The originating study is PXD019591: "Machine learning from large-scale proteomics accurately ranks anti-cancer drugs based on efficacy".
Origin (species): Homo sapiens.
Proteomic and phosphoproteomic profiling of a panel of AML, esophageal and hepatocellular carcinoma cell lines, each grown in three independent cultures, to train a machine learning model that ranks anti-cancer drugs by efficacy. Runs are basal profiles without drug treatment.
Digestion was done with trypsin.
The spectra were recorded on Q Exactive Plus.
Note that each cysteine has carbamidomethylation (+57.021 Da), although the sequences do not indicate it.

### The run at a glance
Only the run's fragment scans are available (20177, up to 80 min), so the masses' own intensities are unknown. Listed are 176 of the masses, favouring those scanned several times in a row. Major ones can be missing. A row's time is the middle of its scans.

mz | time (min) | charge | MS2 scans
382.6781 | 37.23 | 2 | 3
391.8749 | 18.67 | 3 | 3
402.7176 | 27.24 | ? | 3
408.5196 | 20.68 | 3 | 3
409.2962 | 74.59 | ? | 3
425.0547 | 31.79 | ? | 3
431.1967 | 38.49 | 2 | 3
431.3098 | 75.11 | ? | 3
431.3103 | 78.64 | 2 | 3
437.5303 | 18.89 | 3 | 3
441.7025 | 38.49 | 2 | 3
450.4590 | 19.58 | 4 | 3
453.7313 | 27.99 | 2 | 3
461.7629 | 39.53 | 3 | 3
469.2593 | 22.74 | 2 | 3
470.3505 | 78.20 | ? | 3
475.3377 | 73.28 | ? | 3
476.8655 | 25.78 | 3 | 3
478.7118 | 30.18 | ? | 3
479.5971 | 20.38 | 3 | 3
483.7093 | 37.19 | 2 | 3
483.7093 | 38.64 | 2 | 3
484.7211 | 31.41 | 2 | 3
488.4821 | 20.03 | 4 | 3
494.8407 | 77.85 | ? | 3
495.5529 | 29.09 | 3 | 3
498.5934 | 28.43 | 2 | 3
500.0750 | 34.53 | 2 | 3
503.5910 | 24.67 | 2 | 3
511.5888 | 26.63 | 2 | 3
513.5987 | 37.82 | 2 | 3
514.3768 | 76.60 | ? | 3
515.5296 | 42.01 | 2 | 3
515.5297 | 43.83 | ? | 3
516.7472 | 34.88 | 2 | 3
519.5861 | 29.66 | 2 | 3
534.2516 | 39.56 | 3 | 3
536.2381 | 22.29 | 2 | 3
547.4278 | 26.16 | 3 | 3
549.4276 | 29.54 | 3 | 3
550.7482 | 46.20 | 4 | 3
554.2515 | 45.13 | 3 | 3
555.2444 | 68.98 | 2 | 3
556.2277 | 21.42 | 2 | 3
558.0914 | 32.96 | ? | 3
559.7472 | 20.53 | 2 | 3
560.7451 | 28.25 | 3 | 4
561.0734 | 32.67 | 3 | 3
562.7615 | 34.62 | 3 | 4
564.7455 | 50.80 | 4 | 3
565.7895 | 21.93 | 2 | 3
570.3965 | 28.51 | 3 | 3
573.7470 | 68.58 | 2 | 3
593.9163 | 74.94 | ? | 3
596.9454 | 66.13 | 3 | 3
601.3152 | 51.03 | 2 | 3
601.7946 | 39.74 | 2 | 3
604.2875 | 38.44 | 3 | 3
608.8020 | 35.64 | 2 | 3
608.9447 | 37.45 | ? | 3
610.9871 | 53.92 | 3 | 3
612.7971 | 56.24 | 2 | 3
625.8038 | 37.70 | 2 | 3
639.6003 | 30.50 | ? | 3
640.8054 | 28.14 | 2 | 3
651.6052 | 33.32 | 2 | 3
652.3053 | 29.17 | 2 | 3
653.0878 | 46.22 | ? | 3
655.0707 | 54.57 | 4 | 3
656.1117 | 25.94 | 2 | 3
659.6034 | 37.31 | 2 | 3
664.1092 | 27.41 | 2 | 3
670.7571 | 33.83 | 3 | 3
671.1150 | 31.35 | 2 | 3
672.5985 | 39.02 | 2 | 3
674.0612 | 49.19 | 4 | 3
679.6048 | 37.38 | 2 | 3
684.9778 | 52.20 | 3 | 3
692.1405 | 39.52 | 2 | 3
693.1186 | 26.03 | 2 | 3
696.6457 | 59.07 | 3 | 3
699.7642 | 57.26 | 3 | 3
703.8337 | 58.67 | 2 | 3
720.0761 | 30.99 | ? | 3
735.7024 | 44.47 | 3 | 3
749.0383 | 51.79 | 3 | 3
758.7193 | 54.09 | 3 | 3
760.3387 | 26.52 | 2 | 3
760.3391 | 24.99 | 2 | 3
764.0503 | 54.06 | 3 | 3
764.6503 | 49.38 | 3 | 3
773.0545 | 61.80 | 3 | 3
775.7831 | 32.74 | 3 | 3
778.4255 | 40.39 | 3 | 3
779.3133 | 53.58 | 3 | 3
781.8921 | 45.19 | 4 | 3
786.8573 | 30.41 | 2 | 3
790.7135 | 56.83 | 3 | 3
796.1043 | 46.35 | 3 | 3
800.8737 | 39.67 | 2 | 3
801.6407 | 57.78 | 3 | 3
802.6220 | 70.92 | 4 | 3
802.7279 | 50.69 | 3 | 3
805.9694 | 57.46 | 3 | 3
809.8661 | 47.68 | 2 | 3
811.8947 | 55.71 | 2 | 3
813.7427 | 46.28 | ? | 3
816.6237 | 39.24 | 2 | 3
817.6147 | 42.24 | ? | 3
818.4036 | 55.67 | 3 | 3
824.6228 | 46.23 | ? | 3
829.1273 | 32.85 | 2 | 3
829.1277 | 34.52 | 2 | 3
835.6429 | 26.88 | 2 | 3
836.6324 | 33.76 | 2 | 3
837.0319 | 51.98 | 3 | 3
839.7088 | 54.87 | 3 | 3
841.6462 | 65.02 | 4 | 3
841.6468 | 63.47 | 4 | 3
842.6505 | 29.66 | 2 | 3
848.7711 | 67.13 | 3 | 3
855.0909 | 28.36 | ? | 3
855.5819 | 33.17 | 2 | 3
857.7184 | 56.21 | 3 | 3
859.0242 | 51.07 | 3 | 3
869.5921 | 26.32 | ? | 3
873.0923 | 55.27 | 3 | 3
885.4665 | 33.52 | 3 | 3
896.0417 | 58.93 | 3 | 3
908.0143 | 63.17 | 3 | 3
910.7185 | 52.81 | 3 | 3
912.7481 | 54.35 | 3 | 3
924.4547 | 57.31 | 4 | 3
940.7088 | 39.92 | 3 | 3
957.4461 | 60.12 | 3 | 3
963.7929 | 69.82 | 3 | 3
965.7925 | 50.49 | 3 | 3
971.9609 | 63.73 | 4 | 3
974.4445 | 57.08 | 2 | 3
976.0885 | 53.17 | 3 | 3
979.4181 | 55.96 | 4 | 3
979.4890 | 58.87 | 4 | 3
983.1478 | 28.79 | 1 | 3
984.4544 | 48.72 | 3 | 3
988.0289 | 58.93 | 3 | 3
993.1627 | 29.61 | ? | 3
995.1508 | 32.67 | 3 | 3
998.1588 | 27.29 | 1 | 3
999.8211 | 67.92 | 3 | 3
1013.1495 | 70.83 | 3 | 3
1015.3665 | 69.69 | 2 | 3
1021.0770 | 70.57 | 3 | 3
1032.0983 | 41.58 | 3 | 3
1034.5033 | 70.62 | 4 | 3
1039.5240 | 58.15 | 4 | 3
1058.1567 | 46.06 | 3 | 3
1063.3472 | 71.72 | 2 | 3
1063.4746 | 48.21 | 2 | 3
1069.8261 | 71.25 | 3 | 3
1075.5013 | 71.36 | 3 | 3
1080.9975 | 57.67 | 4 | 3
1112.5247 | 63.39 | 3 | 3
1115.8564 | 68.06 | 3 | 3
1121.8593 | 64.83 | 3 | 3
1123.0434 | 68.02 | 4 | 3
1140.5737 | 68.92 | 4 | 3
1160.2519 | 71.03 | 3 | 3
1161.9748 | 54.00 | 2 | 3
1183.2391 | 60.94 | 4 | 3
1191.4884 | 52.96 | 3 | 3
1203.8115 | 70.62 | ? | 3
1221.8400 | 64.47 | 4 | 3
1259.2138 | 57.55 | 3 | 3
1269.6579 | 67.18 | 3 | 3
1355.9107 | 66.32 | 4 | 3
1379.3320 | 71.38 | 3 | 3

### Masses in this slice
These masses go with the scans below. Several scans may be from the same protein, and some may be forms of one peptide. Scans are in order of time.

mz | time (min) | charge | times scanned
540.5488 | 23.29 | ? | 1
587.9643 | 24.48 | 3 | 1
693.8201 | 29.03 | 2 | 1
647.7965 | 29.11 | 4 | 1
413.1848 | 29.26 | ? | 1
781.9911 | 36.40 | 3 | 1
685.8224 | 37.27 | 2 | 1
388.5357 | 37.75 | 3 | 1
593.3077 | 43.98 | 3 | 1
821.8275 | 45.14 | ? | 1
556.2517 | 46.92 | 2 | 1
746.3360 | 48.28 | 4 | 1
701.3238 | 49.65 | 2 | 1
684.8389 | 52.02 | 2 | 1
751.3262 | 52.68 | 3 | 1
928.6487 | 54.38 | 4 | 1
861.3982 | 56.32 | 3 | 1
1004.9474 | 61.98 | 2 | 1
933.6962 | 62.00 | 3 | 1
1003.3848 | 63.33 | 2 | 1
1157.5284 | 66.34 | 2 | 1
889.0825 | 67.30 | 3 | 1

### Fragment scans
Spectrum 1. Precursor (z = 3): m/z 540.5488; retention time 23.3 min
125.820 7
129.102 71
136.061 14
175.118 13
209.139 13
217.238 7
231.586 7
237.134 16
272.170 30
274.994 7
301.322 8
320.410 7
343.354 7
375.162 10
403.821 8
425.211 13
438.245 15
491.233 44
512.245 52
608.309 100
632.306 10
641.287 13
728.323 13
Candidates: {"HVTSNAS(+79.97)DSESSYR": "tentative, 45%", "HVTS(+79.97)NASDSESSYR": "speculative, 25%", "HVT(+79.97)SNASDSESSYR": "speculative, 15%"}
The doubt is over which residue is modified.
Protein: Disks large homolog 1 (DLG1, Q12959)
Explained peaks, assuming the first:
125.820 7 ?
129.102 71 ?
136.061 14 ?
175.118 13 y1
209.139 13 a2
217.238 7 ?
231.586 7 ?
237.134 16 b2
272.170 30 ?
274.994 7 ?
301.322 8 ?
320.410 7 ?
343.354 7 ?
375.162 10 ?
403.821 8 ?
425.211 13 b4
438.245 15 ?
491.233 44 ?
512.245 52 y4
608.309 100 ?
632.306 10 ?
641.287 13 y5
728.323 13 y6

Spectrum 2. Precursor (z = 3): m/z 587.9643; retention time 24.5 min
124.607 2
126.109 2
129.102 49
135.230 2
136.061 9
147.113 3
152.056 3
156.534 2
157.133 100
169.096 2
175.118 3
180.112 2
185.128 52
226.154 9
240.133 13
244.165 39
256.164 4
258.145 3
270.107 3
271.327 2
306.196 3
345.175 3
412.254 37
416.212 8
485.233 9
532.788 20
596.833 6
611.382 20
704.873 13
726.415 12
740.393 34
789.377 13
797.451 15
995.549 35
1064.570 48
Candidates: {"ALASEKS(+79.97)PTADAKPAPK": "firm, 99%"}
Protein: Ladinin-1 (LAD1, O00515)
Explained peaks:
124.607 2 ?
126.109 2 ?
129.102 49 y1-18
135.230 2 ?
136.061 9 ?
147.113 3 y1
152.056 3 ?
156.534 2 ?
157.133 100 a2
169.096 2 int. PA
175.118 3 ?
180.112 2 ?
185.128 52 b2
226.154 9 y2-18
240.133 13 int. EK-18
244.165 39 y2
256.164 4 b3
258.145 3 int. EK
270.107 3 ?
271.327 2 ?
306.196 3 y6(2+)
345.175 3 int. SEK
412.254 37 y4
416.212 8 int. ASEK
485.233 9 ?
532.788 20 y11-98(2+)
596.833 6 y12-98(2+)
611.382 20 y6
704.873 13 y14-98(2+)
726.415 12 y7
740.393 34 y15-98(2+)
789.377 13 y15(2+)
797.451 15 y8
995.549 35 y10
1064.570 48 y11-98

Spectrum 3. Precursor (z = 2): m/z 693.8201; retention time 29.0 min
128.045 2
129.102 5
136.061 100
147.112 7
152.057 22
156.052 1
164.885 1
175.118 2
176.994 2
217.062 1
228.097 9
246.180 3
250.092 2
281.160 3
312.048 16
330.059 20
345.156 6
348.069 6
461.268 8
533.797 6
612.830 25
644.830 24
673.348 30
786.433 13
Candidates: {"S(+79.97)ASM(+15.99)KLPDNTVK": "tentative, 60%", "SAS(+79.97)M(+15.99)KLPDNTVK": "tentative, 40%"}
The doubt is over which residue is modified.
Protein: Ladinin-1 (LAD1, O00515)
Explained peaks, assuming the first:
128.045 2 ?
129.102 5 y1-18
136.061 100 ?
147.112 7 y1
152.057 22 ?
156.052 1 ?
164.885 1 ?
175.118 2 ?
176.994 2 ?
217.062 1 ?
228.097 9 b3-98
246.180 3 y2
250.092 2 ?
281.160 3 ?
312.048 16 ?
330.059 20 ?
345.156 6 ?
348.069 6 ?
461.268 8 y4
533.797 6 ?
612.830 25 ?
644.830 24 precursor-98(2+)
673.348 30 y6
786.433 13 y7

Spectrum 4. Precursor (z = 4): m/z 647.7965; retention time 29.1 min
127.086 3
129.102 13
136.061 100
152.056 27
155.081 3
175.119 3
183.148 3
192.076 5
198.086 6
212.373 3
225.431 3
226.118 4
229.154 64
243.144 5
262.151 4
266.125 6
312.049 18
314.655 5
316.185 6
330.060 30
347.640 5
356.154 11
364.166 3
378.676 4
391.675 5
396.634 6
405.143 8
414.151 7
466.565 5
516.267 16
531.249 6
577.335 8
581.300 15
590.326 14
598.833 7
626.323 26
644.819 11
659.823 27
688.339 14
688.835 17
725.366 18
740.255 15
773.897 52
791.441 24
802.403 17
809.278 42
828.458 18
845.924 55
Candidates: {"KNS(+79.97)SDQSASGPAAGGHHQPLHQSPL": "tentative, 45%", "KNSS(+79.97)DQSASGPAAGGHHQPLHQSPL": "tentative, 40%"}
The doubt is over which residue is modified.
Protein: Prospero homeobox protein 1 (PROX1, Q92786)
Explained peaks, assuming the first:
127.086 3 int. GP-28
129.102 13 ?
136.061 100 ?
152.056 27 ?
155.081 3 int. GP
175.119 3 ?
183.148 3 ?
192.076 5 ?
198.086 6 ?
212.373 3 ?
225.431 3 ?
226.118 4 b2-17
229.154 64 y2
243.144 5 b2
262.151 4 ?
266.125 6 int. HQ
312.049 18 ?
314.655 5 ?
316.185 6 y3
330.060 30 ?
347.640 5 ?
356.154 11 ?
364.166 3 ?
378.676 4 ?
391.675 5 ?
396.634 6 ?
405.143 8 b7-18(2+)
414.151 7 b7(2+)
466.565 5 ?
516.267 16 y15(3+)
531.249 6 ?
577.335 8 ?
581.300 15 y5
590.326 14 ?
598.833 7 ?
626.323 26 ?
644.819 11 ?
659.823 27 ?
688.339 14 ?
688.835 17 ?
725.366 18 y14(2+)
740.255 15 b6
773.897 52 y15(2+)
791.441 24 y7
802.403 17 y16(2+)
809.278 42 b7-18
828.458 18 ?
845.924 55 y17(2+)

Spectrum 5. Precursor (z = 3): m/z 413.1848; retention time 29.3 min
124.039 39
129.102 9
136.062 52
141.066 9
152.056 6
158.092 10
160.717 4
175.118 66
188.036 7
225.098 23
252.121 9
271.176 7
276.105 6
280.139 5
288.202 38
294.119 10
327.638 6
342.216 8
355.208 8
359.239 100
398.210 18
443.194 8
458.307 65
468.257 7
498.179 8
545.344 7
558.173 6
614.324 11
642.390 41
Candidates: {"GM(+15.99)SHS(+79.97)PSVALR": "fair, 75%", "GM(+15.99)S(+79.97)HSPSVALR": "speculative, 20%"}
The doubt is over which residue is modified.
Protein: Prospero homeobox protein 1 (PROX1, Q92786)
Explained peaks, assuming the first:
124.039 39 ?
129.102 9 ?
136.062 52 ?
141.066 9 b2-64
152.056 6 ?
158.092 10 y1-17
160.717 4 ?
175.118 66 y1
188.036 7 ?
225.098 23 int. SH
252.121 9 ?
271.176 7 y2-17
276.105 6 ?
280.139 5 ?
288.202 38 y2
294.119 10 ?
327.638 6 ?
342.216 8 y3-17
355.208 8 ?
359.239 100 y3
398.210 18 ?
443.194 8 ?
458.307 65 y4
468.257 7 y9-98(2+)
498.179 8 b5-98
545.344 7 y5
558.173 6 ?
614.324 11 ?
642.390 41 y6

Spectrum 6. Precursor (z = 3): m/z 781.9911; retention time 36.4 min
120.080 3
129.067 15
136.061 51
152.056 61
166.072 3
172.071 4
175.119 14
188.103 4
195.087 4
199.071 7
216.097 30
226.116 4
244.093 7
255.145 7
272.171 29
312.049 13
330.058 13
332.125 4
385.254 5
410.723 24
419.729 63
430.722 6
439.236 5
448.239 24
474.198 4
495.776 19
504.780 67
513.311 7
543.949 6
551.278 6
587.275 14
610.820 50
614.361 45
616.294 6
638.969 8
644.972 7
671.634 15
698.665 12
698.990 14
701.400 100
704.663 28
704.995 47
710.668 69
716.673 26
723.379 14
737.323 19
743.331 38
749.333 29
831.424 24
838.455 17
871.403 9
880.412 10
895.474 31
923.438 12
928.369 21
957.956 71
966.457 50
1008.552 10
Candidates: {"TNS(+79.97)SDSERS(+79.97)PDLGHSTQIPR": "tentative, 55%", "TNSS(+79.97)DSERS(+79.97)PDLGHSTQIPR": "tentative, 40%"}
The doubt is over which residue is modified.
Protein: Phosphofurin acidic cluster sorting protein 1 (PACS1, Q6VY07)
Explained peaks, assuming the first:
120.080 3 ?
129.067 15 ?
136.061 51 ?
152.056 61 ?
166.072 3 ?
172.071 4 ?
175.119 14 y1
188.103 4 a2
195.087 4 int. GH
199.071 7 b2-17
216.097 30 b2
226.116 4 ?
244.093 7 ?
255.145 7 y2-17
272.171 29 y2
312.049 13 ?
330.058 13 ?
332.125 4 ?
385.254 5 y3
410.723 24 y7-18(2+)
419.729 63 y7(2+)
430.722 6 ?
439.236 5 y8-18(2+)
448.239 24 y8(2+)
474.198 4 ?
495.776 19 y9-18(2+)
504.780 67 y9(2+)
513.311 7 y4
543.949 6 ?
551.278 6 ?
587.275 14 ?
610.820 50 y11(2+)
614.361 45 y5
616.294 6 ?
638.969 8 ?
644.972 7 ?
671.634 15 ?
698.665 12 ?
698.990 14 ?
701.400 100 y6
704.663 28 ?
704.995 47 ?
710.668 69 ?
716.673 26 ?
723.379 14 y13-98(2+)
737.323 19 ?
743.331 38 ?
749.333 29 precursor-98(3+)
831.424 24 y15-98(2+)
838.455 17 y7
871.403 9 y15-18(2+)
880.412 10 y15(2+)
895.474 31 y8
923.438 12 ?
928.369 21 ?
957.956 71 ?
966.457 50 ?
1008.552 10 y9

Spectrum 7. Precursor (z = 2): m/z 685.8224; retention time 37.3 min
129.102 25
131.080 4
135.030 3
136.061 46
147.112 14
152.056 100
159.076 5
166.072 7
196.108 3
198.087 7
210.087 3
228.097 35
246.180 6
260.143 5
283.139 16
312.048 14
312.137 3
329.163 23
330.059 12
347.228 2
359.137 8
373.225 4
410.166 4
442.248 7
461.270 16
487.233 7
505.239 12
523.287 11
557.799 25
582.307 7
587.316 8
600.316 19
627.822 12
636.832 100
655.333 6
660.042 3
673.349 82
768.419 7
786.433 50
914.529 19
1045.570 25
Candidates: {"SAS(+79.97)MKLPDNTVK": "firm, 99%"}
Protein: Ladinin-1 (LAD1, O00515)
Explained peaks:
129.102 25 y1-18
131.080 4 a2
135.030 3 ?
136.061 46 ?
147.112 14 y1
152.056 100 ?
159.076 5 b2
166.072 7 ?
196.108 3 ?
198.087 7 ?
210.087 3 ?
228.097 35 b3-98
246.180 6 y2
260.143 5 int. MK
283.139 16 ?
312.048 14 ?
312.137 3 ?
329.163 23 ?
330.059 12 ?
347.228 2 y3
359.137 8 b4-98
373.225 4 int. MKL
410.166 4 ?
442.248 7 ?
461.270 16 y4
487.233 7 b5-98
505.239 12 ?
523.287 11 y9(2+)
557.799 25 y10-98(2+)
582.307 7 ?
587.316 8 ?
600.316 19 b6-98
627.822 12 ?
636.832 100 precursor-98(2+)
655.333 6 y6-18
660.042 3 ?
673.349 82 y6
768.419 7 y7-18
786.433 50 y7
914.529 19 y8
1045.570 25 y9

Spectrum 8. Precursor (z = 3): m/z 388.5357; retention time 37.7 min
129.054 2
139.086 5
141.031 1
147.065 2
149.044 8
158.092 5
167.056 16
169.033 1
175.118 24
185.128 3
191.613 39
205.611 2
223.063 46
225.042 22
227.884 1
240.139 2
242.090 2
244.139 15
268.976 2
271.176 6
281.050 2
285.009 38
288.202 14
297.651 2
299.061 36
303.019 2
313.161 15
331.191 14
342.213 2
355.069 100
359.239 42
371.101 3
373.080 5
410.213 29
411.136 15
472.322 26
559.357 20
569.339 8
Candidates: {"SRS(+79.97)PPSLALR": "firm, 98%"}
Protein: Rho guanine nucleotide exchange factor 11 (ARHGEF11, O15085)
Explained peaks:
129.054 2 ?
139.086 5 ?
141.031 1 ?
147.065 2 ?
149.044 8 ?
158.092 5 y1-17
167.056 16 ?
169.033 1 ?
175.118 24 y1
185.128 3 ?
191.613 39 ?
205.611 2 b4-98(2+)
223.063 46 ?
225.042 22 ?
227.884 1 ?
240.139 2 ?
242.090 2 ?
244.139 15 b2
268.976 2 ?
271.176 6 y2-17
281.050 2 ?
285.009 38 ?
288.202 14 y2
297.651 2 b6-98(2+)
299.061 36 ?
303.019 2 ?
313.161 15 b3-98
331.191 14 ?
342.213 2 y3-17
355.069 100 ?
359.239 42 y3
371.101 3 ?
373.080 5 ?
410.213 29 b4-98
411.136 15 b3
472.322 26 y4
559.357 20 y5
569.339 8 ?

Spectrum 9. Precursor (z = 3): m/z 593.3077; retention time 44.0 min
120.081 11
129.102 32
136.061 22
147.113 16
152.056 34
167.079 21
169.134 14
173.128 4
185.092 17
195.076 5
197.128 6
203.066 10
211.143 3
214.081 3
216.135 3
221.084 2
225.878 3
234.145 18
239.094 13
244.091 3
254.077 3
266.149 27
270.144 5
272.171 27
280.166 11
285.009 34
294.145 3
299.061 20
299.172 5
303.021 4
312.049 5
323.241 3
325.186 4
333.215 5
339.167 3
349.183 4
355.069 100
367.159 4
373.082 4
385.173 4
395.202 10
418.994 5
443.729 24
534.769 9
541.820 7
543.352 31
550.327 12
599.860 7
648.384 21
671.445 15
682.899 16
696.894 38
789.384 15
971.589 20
Candidates: {"N(+0.98)S(+79.97)LSPVQATQKPLVSK": "good, 90%"}
Protein: Ladinin-1 (LAD1, O00515)
Explained peaks:
120.081 11 ?
129.102 32 y1-18
136.061 22 ?
147.113 16 y1
152.056 34 ?
167.079 21 ?
169.134 14 ?
173.128 4 ?
185.092 17 ?
195.076 5 ?
197.128 6 ?
203.066 10 ?
211.143 3 ?
214.081 3 ?
216.135 3 y2-18
221.084 2 ?
225.878 3 ?
234.145 18 y2
239.094 13 ?
244.091 3 ?
254.077 3 ?
266.149 27 ?
270.144 5 ?
272.171 27 ?
280.166 11 ?
285.009 34 ?
294.145 3 ?
299.061 20 ?
299.172 5 int. VQA
303.021 4 ?
312.049 5 ?
323.241 3 ?
325.186 4 int. PVQ
333.215 5 y3
339.167 3 ?
349.183 4 ?
355.069 100 ?
367.159 4 ?
373.082 4 ?
385.173 4 b4-98
395.202 10 ?
418.994 5 ?
443.729 24 ?
534.769 9 ?
541.820 7 y10-17(2+)
543.352 31 y5
550.327 12 y10(2+)
599.860 7 y11(2+)
648.384 21 y12(2+)
671.445 15 y6
682.899 16 y13-18(2+)
696.894 38 ?
789.384 15 ?
971.589 20 y9

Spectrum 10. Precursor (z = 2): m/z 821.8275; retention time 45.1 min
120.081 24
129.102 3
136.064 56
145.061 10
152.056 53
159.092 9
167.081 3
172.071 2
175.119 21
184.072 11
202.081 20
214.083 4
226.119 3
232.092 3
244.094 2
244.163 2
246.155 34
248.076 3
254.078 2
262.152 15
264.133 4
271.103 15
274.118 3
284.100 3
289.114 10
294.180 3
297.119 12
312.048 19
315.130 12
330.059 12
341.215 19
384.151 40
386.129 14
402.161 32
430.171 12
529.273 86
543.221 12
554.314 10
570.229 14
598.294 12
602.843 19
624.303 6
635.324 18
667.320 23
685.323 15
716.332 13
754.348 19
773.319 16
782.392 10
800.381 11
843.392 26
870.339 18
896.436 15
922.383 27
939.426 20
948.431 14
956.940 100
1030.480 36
Candidates: {"(+42.01)-ASNSWNASSS(+79.97)PGEAR": "good, 95%"}
Protein: Transcriptional enhancer factor TEF-5 (TEAD3, Q99594)
Explained peaks:
120.081 24 ?
129.102 3 ?
136.064 56 ?
145.061 10 ?
152.056 53 ?
159.092 9 imm W
167.081 3 ?
172.071 2 ?
175.119 21 y1
184.072 11 ?
202.081 20 ?
214.083 4 ?
226.119 3 ?
232.092 3 ?
244.094 2 ?
244.163 2 ?
246.155 34 y2
248.076 3 ?
254.078 2 ?
262.152 15 ?
264.133 4 ?
271.103 15 int. SNS-18
274.118 3 ?
284.100 3 ?
289.114 10 int. SNS
294.180 3 ?
297.119 12 b3-18
312.048 19 ?
315.130 12 b3
330.059 12 ?
341.215 19 ?
384.151 40 b4-18
386.129 14 ?
402.161 32 b4
430.171 12 ?
529.273 86 y5
543.221 12 ?
554.314 10 ?
570.229 14 b5-18
598.294 12 y6-98
602.843 19 ?
624.303 6 ?
635.324 18 ?
667.320 23 ?
685.323 15 y7-98
716.332 13 ?
754.348 19 ?
773.319 16 b7
782.392 10 ?
800.381 11 ?
843.392 26 y9-98
870.339 18 y8
896.436 15 ?
922.383 27 ?
939.426 20 ?
948.431 14 ?
956.940 100 ?
1030.480 36 ?

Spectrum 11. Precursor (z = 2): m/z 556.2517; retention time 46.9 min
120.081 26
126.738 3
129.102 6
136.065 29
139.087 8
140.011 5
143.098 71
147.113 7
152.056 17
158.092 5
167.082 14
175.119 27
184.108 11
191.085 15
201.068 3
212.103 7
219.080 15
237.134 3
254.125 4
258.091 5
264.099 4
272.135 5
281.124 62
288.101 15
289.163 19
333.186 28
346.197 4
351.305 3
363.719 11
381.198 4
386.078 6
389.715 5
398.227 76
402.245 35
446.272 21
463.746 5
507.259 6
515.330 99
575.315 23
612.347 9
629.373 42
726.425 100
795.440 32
Candidates: {"SMS(+79.97)PNLLNR": "firm, 99%"}
Protein: Meiosis regulator and mRNA stability factor 1 (MARF1, Q9Y4F3)
Explained peaks:
120.081 26 ?
126.738 3 ?
129.102 6 ?
136.065 29 ?
139.087 8 ?
140.011 5 ?
143.098 71 ?
147.113 7 ?
152.056 17 ?
158.092 5 y1-17
167.082 14 ?
175.119 27 y1
184.108 11 int. PN-28
191.085 15 a2
201.068 3 b2-18
212.103 7 int. PN
219.080 15 b2
237.134 3 ?
254.125 4 ?
258.091 5 ?
264.099 4 ?
272.135 5 y2-17
281.124 62 ?
288.101 15 b3-98
289.163 19 y2
333.186 28 ?
346.197 4 ?
351.305 3 ?
363.719 11 y6(2+)
381.198 4 ?
386.078 6 b3
389.715 5 ?
398.227 76 y7-98(2+)
402.245 35 y3
446.272 21 ?
463.746 5 y8-98(2+)
507.259 6 precursor-98(2+)
515.330 99 y4
575.315 23 ?
612.347 9 y5-17
629.373 42 y5
726.425 100 y6
795.440 32 y7-98

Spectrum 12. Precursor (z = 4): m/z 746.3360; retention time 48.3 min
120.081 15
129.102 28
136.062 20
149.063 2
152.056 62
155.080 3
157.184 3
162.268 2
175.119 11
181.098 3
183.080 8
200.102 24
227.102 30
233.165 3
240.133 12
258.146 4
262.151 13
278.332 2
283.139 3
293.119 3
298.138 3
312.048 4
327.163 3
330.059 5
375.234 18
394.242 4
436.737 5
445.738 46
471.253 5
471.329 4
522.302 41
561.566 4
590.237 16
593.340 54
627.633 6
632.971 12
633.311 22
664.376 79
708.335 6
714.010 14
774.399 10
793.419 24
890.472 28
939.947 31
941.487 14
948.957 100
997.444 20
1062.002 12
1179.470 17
Candidates: {"KEKPELSEPS(+79.97)HLNGPS(+79.97)SDPEAAFLSR": "speculative, 30%", "KEKPELSEPSHLNGPS(+79.97)S(+79.97)DPEAAFLSR": "speculative, 30%", "KEKPELSEPS(+79.97)HLNGPSS(+79.97)DPEAAFLSR": "speculative, 25%"}
The doubt is over which residue is modified.
Protein: Serine/threonine-protein kinase WNK1 (WNK1, Q9H4A3)
Explained peaks, assuming the first:
120.081 15 imm F
129.102 28 ?
136.062 20 ?
149.063 2 ?
152.056 62 ?
155.080 3 int. GP
157.184 3 ?
162.268 2 ?
175.119 11 y1
181.098 3 ?
183.080 8 ?
200.102 24 ?
227.102 30 int. PE
233.165 3 ?
240.133 12 b2-18
258.146 4 b2
262.151 13 y2
278.332 2 ?
283.139 3 ?
293.119 3 ?
298.138 3 int. PEA
312.048 4 ?
327.163 3 ?
330.059 5 ?
375.234 18 y3
394.242 4 ?
436.737 5 y8-18(2+)
445.738 46 y8(2+)
471.253 5 b8(2+)
471.329 4 ?
522.302 41 y4
561.566 4 ?
590.237 16 ?
593.340 54 y5
627.633 6 ?
632.971 12 ?
633.311 22 ?
664.376 79 y6
708.335 6 ?
714.010 14 ?
774.399 10 ?
793.419 24 y7
890.472 28 y8
939.947 31 ?
941.487 14 b8
948.957 100 ?
997.444 20 ?
1062.002 12 ?
1179.470 17 ?

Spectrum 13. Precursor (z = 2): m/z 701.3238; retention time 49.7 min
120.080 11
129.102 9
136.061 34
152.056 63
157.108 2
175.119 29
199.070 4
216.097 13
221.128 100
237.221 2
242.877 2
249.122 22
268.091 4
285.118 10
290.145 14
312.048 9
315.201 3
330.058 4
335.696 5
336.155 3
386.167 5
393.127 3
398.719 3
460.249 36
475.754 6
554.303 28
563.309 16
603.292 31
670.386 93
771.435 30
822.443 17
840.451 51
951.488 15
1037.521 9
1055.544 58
Candidates: {"TFSQS(+79.97)TPIGLDR": "good, 95%"}
Protein: Isoform 6 of Spermatogenesis-associated protein 13 (SPATA13, Q96N96-6) (or a close relative)
Explained peaks:
120.080 11 imm F
129.102 9 ?
136.061 34 ?
152.056 63 ?
157.108 2 y1-18
175.119 29 y1
199.070 4 ?
216.097 13 int. SQ
221.128 100 a2
237.221 2 ?
242.877 2 ?
249.122 22 b2
268.091 4 ?
285.118 10 ?
290.145 14 y2
312.048 9 ?
315.201 3 ?
330.058 4 ?
335.696 5 y6(2+)
336.155 3 b3
386.167 5 ?
393.127 3 ?
398.719 3 ?
460.249 36 y4
475.754 6 ?
554.303 28 ?
563.309 16 ?
603.292 31 ?
670.386 93 y6
771.435 30 y7
822.443 17 ?
840.451 51 y8-98
951.488 15 ?
1037.521 9 ?
1055.544 58 y10-98

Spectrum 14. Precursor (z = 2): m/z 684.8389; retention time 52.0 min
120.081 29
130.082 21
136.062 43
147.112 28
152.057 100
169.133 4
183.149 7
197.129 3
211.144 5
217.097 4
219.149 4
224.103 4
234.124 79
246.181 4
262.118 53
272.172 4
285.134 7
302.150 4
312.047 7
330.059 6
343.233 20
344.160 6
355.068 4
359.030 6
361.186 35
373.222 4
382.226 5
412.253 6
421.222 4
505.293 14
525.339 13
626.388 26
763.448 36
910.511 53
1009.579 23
Candidates: {"NFVFHTLS(+79.97)PVK": "good, 95%"}
Protein: Claspin (CLSPN, Q9HAW4)
Explained peaks:
120.081 29 imm F
130.082 21 ?
136.062 43 ?
147.112 28 y1
152.057 100 ?
169.133 4 int. PV-28
183.149 7 ?
197.129 3 int. PV
211.144 5 ?
217.097 4 ?
219.149 4 ?
224.103 4 ?
234.124 79 a2
246.181 4 y2
262.118 53 b2
272.172 4 ?
285.134 7 int. FH
302.150 4 ?
312.047 7 ?
330.059 6 ?
343.233 20 y3
344.160 6 b3-17
355.068 4 ?
359.030 6 ?
361.186 35 b3
373.222 4 ?
382.226 5 y7-98(2+)
412.253 6 y4-98
421.222 4 b7-18(2+)
505.293 14 y9-98(2+)
525.339 13 y5-98
626.388 26 y6-98
763.448 36 y7-98
910.511 53 y8-98
1009.579 23 y9-98

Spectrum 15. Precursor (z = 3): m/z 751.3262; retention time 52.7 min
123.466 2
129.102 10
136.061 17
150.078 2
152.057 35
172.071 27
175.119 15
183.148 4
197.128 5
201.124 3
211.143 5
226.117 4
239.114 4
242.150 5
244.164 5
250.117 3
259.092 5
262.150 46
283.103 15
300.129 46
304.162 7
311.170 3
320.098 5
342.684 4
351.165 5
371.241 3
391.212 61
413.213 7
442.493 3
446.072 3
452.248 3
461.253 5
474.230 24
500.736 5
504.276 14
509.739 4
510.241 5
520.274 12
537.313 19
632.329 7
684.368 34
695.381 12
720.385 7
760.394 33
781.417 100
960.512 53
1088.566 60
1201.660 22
Candidates: {"S(+79.97)PTPPSSAGLGSNS(+79.97)APPIPDSR": "speculative, 25%", "S(+79.97)PT(+79.97)PPSSAGLGSNSAPPIPDSR": "speculative, 25%", "S(+79.97)PTPPSSAGLGS(+79.97)NSAPPIPDSR": "speculative, 15%", "SPT(+79.97)PPSSAGLGSNS(+79.97)APPIPDSR": "speculative, 10%"}
The doubt is over which residue is modified.
Protein: Calcium homeostasis endoplasmic reticulum protein (CHERP, Q8IWX8), if the peptide is right
Explained peaks, assuming the first:
123.466 2 ?
129.102 10 ?
136.061 17 ?
150.078 2 ?
152.057 35 ?
172.071 27 ?
175.119 15 y1
183.148 4 ?
197.128 5 ?
201.124 3 ?
211.143 5 ?
226.117 4 ?
239.114 4 ?
242.150 5 int. AGL
244.164 5 ?
250.117 3 ?
259.092 5 ?
262.150 46 y2
283.103 15 ?
300.129 46 ?
304.162 7 ?
311.170 3 ?
320.098 5 ?
342.684 4 y6(2+)
351.165 5 ?
371.241 3 ?
391.212 61 y7(2+)
413.213 7 ?
442.493 3 ?
446.072 3 ?
452.248 3 ?
461.253 5 ?
474.230 24 y4
500.736 5 ?
504.276 14 ?
509.739 4 ?
510.241 5 ?
520.274 12 int. PPIPD
537.313 19 ?
632.329 7 ?
684.368 34 y6
695.381 12 ?
720.385 7 ?
760.394 33 ?
781.417 100 y7
960.512 53 ?
1088.566 60 ?
1201.660 22 ?

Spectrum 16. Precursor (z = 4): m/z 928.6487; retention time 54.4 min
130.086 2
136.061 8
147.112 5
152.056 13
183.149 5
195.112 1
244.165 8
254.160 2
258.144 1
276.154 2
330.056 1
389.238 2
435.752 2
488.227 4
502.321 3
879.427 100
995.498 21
Candidates: {"RPQFS(+79.97)PTGDCQAEAAAAAN(+0.98)GTGGEEDDGPAAELLEK": "tentative, 55%"}
Protein: HEAT repeat-containing protein 3 (HEATR3, Q7Z4Q2), if the peptide is right
Explained peaks:
130.086 2 y1-17
136.061 8 ?
147.112 5 y1
152.056 13 ?
183.149 5 ?
195.112 1 ?
244.165 8 ?
254.160 2 b2
258.144 1 y2-18
276.154 2 y2
330.056 1 ?
389.238 2 y3
435.752 2 y8(2+)
488.227 4 ?
502.321 3 y4
879.427 100 ?
995.498 21 ?

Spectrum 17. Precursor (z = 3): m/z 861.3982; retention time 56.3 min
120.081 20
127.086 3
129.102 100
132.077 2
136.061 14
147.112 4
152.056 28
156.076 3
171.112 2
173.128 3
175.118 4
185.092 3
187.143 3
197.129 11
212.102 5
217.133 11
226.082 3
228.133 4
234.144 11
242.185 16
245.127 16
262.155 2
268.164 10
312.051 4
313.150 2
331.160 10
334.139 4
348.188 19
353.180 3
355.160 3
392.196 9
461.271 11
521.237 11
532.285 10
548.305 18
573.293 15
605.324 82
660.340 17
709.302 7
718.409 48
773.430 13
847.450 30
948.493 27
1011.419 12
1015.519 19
Candidates: {"LKPFFEGMSQSS(+79.97)SQTEIGSLNSK": "speculative, 30%", "LKPFFEGMSQS(+79.97)SSQTEIGSLNSK": "speculative, 25%", "LKPFFEGMSQSSS(+79.97)QTEIGSLNSK": "speculative, 25%", "LKPFFEGMS(+79.97)QSSSQTEIGSLNSK": "speculative, 15%"}
The doubt is over which residue is modified.
Protein: Phosphofurin acidic cluster sorting protein 1 (PACS1, Q6VY07)
Explained peaks, assuming the first:
120.081 20 imm F
127.086 3 ?
129.102 100 y1-18
132.077 2 ?
136.061 14 ?
147.112 4 y1
152.056 28 ?
156.076 3 ?
171.112 2 int. IG
173.128 3 ?
175.118 4 ?
185.092 3 ?
187.143 3 ?
197.129 11 ?
212.102 5 ?
217.133 11 int. PF-28
226.082 3 ?
228.133 4 int. LN
234.144 11 y2
242.185 16 b2
245.127 16 int. PF
262.155 2 ?
268.164 10 ?
312.051 4 ?
313.150 2 ?
331.160 10 y3-17
334.139 4 int. FEG
348.188 19 y3
353.180 3 ?
355.160 3 ?
392.196 9 int. PFF
461.271 11 y4
521.237 11 int. PFFE
532.285 10 ?
548.305 18 y5
573.293 15 y11-18(2+)
605.324 82 y6
660.340 17 ?
709.302 7 y13(2+)
718.409 48 y7
773.430 13 ?
847.450 30 y8
948.493 27 y9
1011.419 12 ?
1015.519 19 ?

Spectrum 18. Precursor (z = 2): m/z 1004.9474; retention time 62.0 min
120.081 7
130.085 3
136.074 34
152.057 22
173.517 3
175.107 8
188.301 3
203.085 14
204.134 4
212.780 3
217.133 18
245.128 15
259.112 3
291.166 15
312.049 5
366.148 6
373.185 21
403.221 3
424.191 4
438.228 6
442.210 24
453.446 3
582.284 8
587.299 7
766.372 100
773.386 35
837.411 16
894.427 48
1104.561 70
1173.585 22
Candidates: {"MAYPFQS(+79.97)PLGAPSGSFSGK": "firm, 99%"}
Protein: Prospero homeobox protein 1 (PROX1, Q92786)
Explained peaks:
120.081 7 imm F
130.085 3 y1-17
136.074 34 imm Y
152.057 22 ?
173.517 3 ?
175.107 8 ?
188.301 3 ?
203.085 14 b2
204.134 4 y2
212.780 3 ?
217.133 18 int. PF-28
245.128 15 int. PF
259.112 3 ?
291.166 15 y3
312.049 5 ?
366.148 6 b3
373.185 21 int. PFQ
403.221 3 ?
424.191 4 ?
438.228 6 y4
442.210 24 ?
453.446 3 ?
582.284 8 y6
587.299 7 y13-98(2+)
766.372 100 y8
773.386 35 y16-98(2+)
837.411 16 y9
894.427 48 y10
1104.561 70 y12
1173.585 22 y13-98

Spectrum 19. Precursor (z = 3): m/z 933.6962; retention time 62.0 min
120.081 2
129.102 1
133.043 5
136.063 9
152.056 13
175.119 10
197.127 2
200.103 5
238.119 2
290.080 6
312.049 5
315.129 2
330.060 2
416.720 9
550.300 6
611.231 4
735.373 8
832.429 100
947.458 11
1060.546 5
Candidates: {"AQDS(+79.97)VGRS(+79.97)DNEMCELDPGQFIDR": "good, 90%"}
Protein: Prospero homeobox protein 1 (PROX1, Q92786)
Explained peaks:
120.081 2 imm F
129.102 1 ?
133.043 5 imm C(cam)
136.063 9 ?
152.056 13 ?
175.119 10 y1
197.127 2 ?
200.103 5 b2
238.119 2 ?
290.080 6 int. CE
312.049 5 ?
315.129 2 b3
330.060 2 ?
416.720 9 y7(2+)
550.300 6 y4
611.231 4 b11-98(2+)
735.373 8 y6
832.429 100 y7
947.458 11 y8
1060.546 5 y9

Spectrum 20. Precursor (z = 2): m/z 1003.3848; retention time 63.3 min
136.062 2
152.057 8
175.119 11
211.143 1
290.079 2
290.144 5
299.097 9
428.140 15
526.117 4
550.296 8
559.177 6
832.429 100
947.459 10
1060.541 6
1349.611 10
Against scan 19, this peptide measures about 793.31 Da lighter. The peaks in common include that scan's y1, y4, y7, y8 and y9.
Candidates: {"S(+79.97)DNEMCELDPGQFIDR": "firm, 99%"}
Protein: Prospero homeobox protein 1 (PROX1, Q92786)
Explained peaks:
136.062 2 ?
152.057 8 ?
175.119 11 y1
211.143 1 ?
290.079 2 int. CE
290.144 5 y2
299.097 9 b3-98
428.140 15 b4-98
526.117 4 b4
550.296 8 y4
559.177 6 b5-98
832.429 100 y7
947.459 10 y8
1060.541 6 y9
1349.611 10 y11

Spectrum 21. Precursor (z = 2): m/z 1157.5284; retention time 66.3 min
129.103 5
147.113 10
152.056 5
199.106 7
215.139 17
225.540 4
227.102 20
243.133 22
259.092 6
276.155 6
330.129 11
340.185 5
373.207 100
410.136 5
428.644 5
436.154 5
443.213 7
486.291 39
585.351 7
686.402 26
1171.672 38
Candidates: {"IEEAMDGSET(+79.97)PQLFTVLPEK": "tentative, 50%", "IEEAMDGS(+79.97)ETPQLFTVLPEK": "tentative, 40%"}
The doubt is over which residue is modified.
Protein: Splicing factor 3B subunit 2 (SF3B2, Q13435)
Explained peaks, assuming the first:
129.103 5 y1-18
147.113 10 y1
152.056 5 ?
199.106 7 int. PE-28
215.139 17 a2
225.540 4 ?
227.102 20 int. PE
243.133 22 b2
259.092 6 int. EE
276.155 6 y2
330.129 11 int. EEA
340.185 5 int. LPE
373.207 100 y3
410.136 5 ?
428.644 5 ?
436.154 5 ?
443.213 7 b4
486.291 39 y4
585.351 7 ?
686.402 26 y6
1171.672 38 y10

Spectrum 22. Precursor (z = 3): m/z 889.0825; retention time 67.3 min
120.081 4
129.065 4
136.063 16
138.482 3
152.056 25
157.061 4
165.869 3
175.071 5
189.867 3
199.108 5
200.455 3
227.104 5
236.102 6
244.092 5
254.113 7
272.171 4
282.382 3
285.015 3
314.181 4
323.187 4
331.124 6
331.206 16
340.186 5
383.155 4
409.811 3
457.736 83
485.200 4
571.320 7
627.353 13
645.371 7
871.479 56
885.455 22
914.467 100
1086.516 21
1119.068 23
Candidates: {"SSSS(+79.97)PELQTLQDILGDPGDKADVGR": "tentative, 55%", "SSS(+79.97)SPELQTLQDILGDPGDKADVGR": "speculative, 20%", "SS(+79.97)SSPELQTLQDILGDPGDKADVGR": "speculative, 10%", "S(+79.97)SSSPELQTLQDILGDPGDKADVGR": "speculative, 5%"}
The doubt is over which residue is modified.
Protein: Tuberin (TSC2, P49815)
Explained peaks, assuming the first:
120.081 4 ?
129.065 4 ?
136.063 16 ?
138.482 3 ?
152.056 25 ?
157.061 4 b2-18
165.869 3 ?
175.071 5 b2
189.867 3 ?
199.108 5 int. PE-28
200.455 3 ?
227.104 5 int. PE
236.102 6 ?
244.092 5 b3-18
254.113 7 ?
272.171 4 ?
282.382 3 ?
285.015 3 ?
314.181 4 y3-17
323.187 4 y6(2+)
331.124 6 b4-98
331.206 16 y3
340.186 5 int. PEL
383.155 4 ?
409.811 3 ?
457.736 83 y9(2+)
485.200 4 ?
571.320 7 ?
627.353 13 y6-18
645.371 7 y6
871.479 56 ?
885.455 22 y17(2+)
914.467 100 y9
1086.516 21 y11
1119.068 23 y21(2+)

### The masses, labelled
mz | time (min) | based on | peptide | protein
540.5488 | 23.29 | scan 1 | HVTSNAS(+79.97)DSESSYR (site uncertain) | DLG1
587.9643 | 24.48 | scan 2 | ALASEKS(+79.97)PTADAKPAPK | LAD1
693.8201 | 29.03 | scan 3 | S(+79.97)ASM(+15.99)KLPDNTVK (site uncertain) | LAD1
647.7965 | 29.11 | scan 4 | KNS(+79.97)SDQSASGPAAGGHHQPLHQSPL (site uncertain) | PROX1
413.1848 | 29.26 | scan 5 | GM(+15.99)SHS(+79.97)PSVALR (site uncertain) | PROX1
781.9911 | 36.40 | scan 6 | TNS(+79.97)SDSERS(+79.97)PDLGHSTQIPR (site uncertain) | PACS1
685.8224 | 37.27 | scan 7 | SAS(+79.97)MKLPDNTVK | LAD1
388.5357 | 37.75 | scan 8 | SRS(+79.97)PPSLALR | ARHGEF11
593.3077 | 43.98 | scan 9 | N(+0.98)S(+79.97)LSPVQATQKPLVSK | LAD1
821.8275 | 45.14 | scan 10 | (+42.01)-ASNSWNASSS(+79.97)PGEAR | TEAD3
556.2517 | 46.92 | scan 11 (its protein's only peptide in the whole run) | SMS(+79.97)PNLLNR | MARF1 (rests on one peptide)
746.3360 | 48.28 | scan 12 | KEKPELSEPS(+79.97)HLNGPS(+79.97)SDPEAAFLSR (site uncertain) | WNK1
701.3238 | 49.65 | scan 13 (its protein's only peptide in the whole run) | TFSQS(+79.97)TPIGLDR | SPATA13 (or a close relative) (rests on one peptide)
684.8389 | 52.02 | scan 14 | NFVFHTLS(+79.97)PVK | CLSPN
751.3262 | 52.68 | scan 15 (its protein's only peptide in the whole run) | S(+79.97)PTPPSSAGLGSNS(+79.97)APPIPDSR (only a guess) | CHERP, if the peptide is right (rests on one peptide)
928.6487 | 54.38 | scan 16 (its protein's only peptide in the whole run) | RPQFS(+79.97)PTGDCQAEAAAAAN(+0.98)GTGGEEDDGPAAELLEK (uncertain) | HEATR3, if the peptide is right (rests on one peptide)
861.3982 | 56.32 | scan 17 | LKPFFEGMSQSS(+79.97)SQTEIGSLNSK (site uncertain) | PACS1
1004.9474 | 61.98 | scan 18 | MAYPFQS(+79.97)PLGAPSGSFSGK | PROX1
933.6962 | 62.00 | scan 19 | AQDS(+79.97)VGRS(+79.97)DNEMCELDPGQFIDR | PROX1
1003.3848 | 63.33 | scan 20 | S(+79.97)DNEMCELDPGQFIDR | PROX1
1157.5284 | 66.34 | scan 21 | IEEAMDGSET(+79.97)PQLFTVLPEK (site uncertain) | SF3B2
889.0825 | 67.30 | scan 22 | SSSS(+79.97)PELQTLQDILGDPGDKADVGR (site uncertain) | TSC2

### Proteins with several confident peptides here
- Scans 2, 3, 7 and 9: 3 peptides of Ladinin-1 (LAD1, O00515). These scans cover residues 120-135, 266-282 and 392-403 of its 517 residues.
- Scans 4, 5, 18, 19 and 20: 5 peptides of Prospero homeobox protein 1 (PROX1, Q92786). These scans cover residues 175-185, 288-310, 445-469 and 489-507 of its 737 residues.
- Scans 6 and 17: 2 peptides of Phosphofurin acidic cluster sorting protein 1 (PACS1, Q6VY07). These scans cover residues 399-421 and 526-545 of its 963 residues.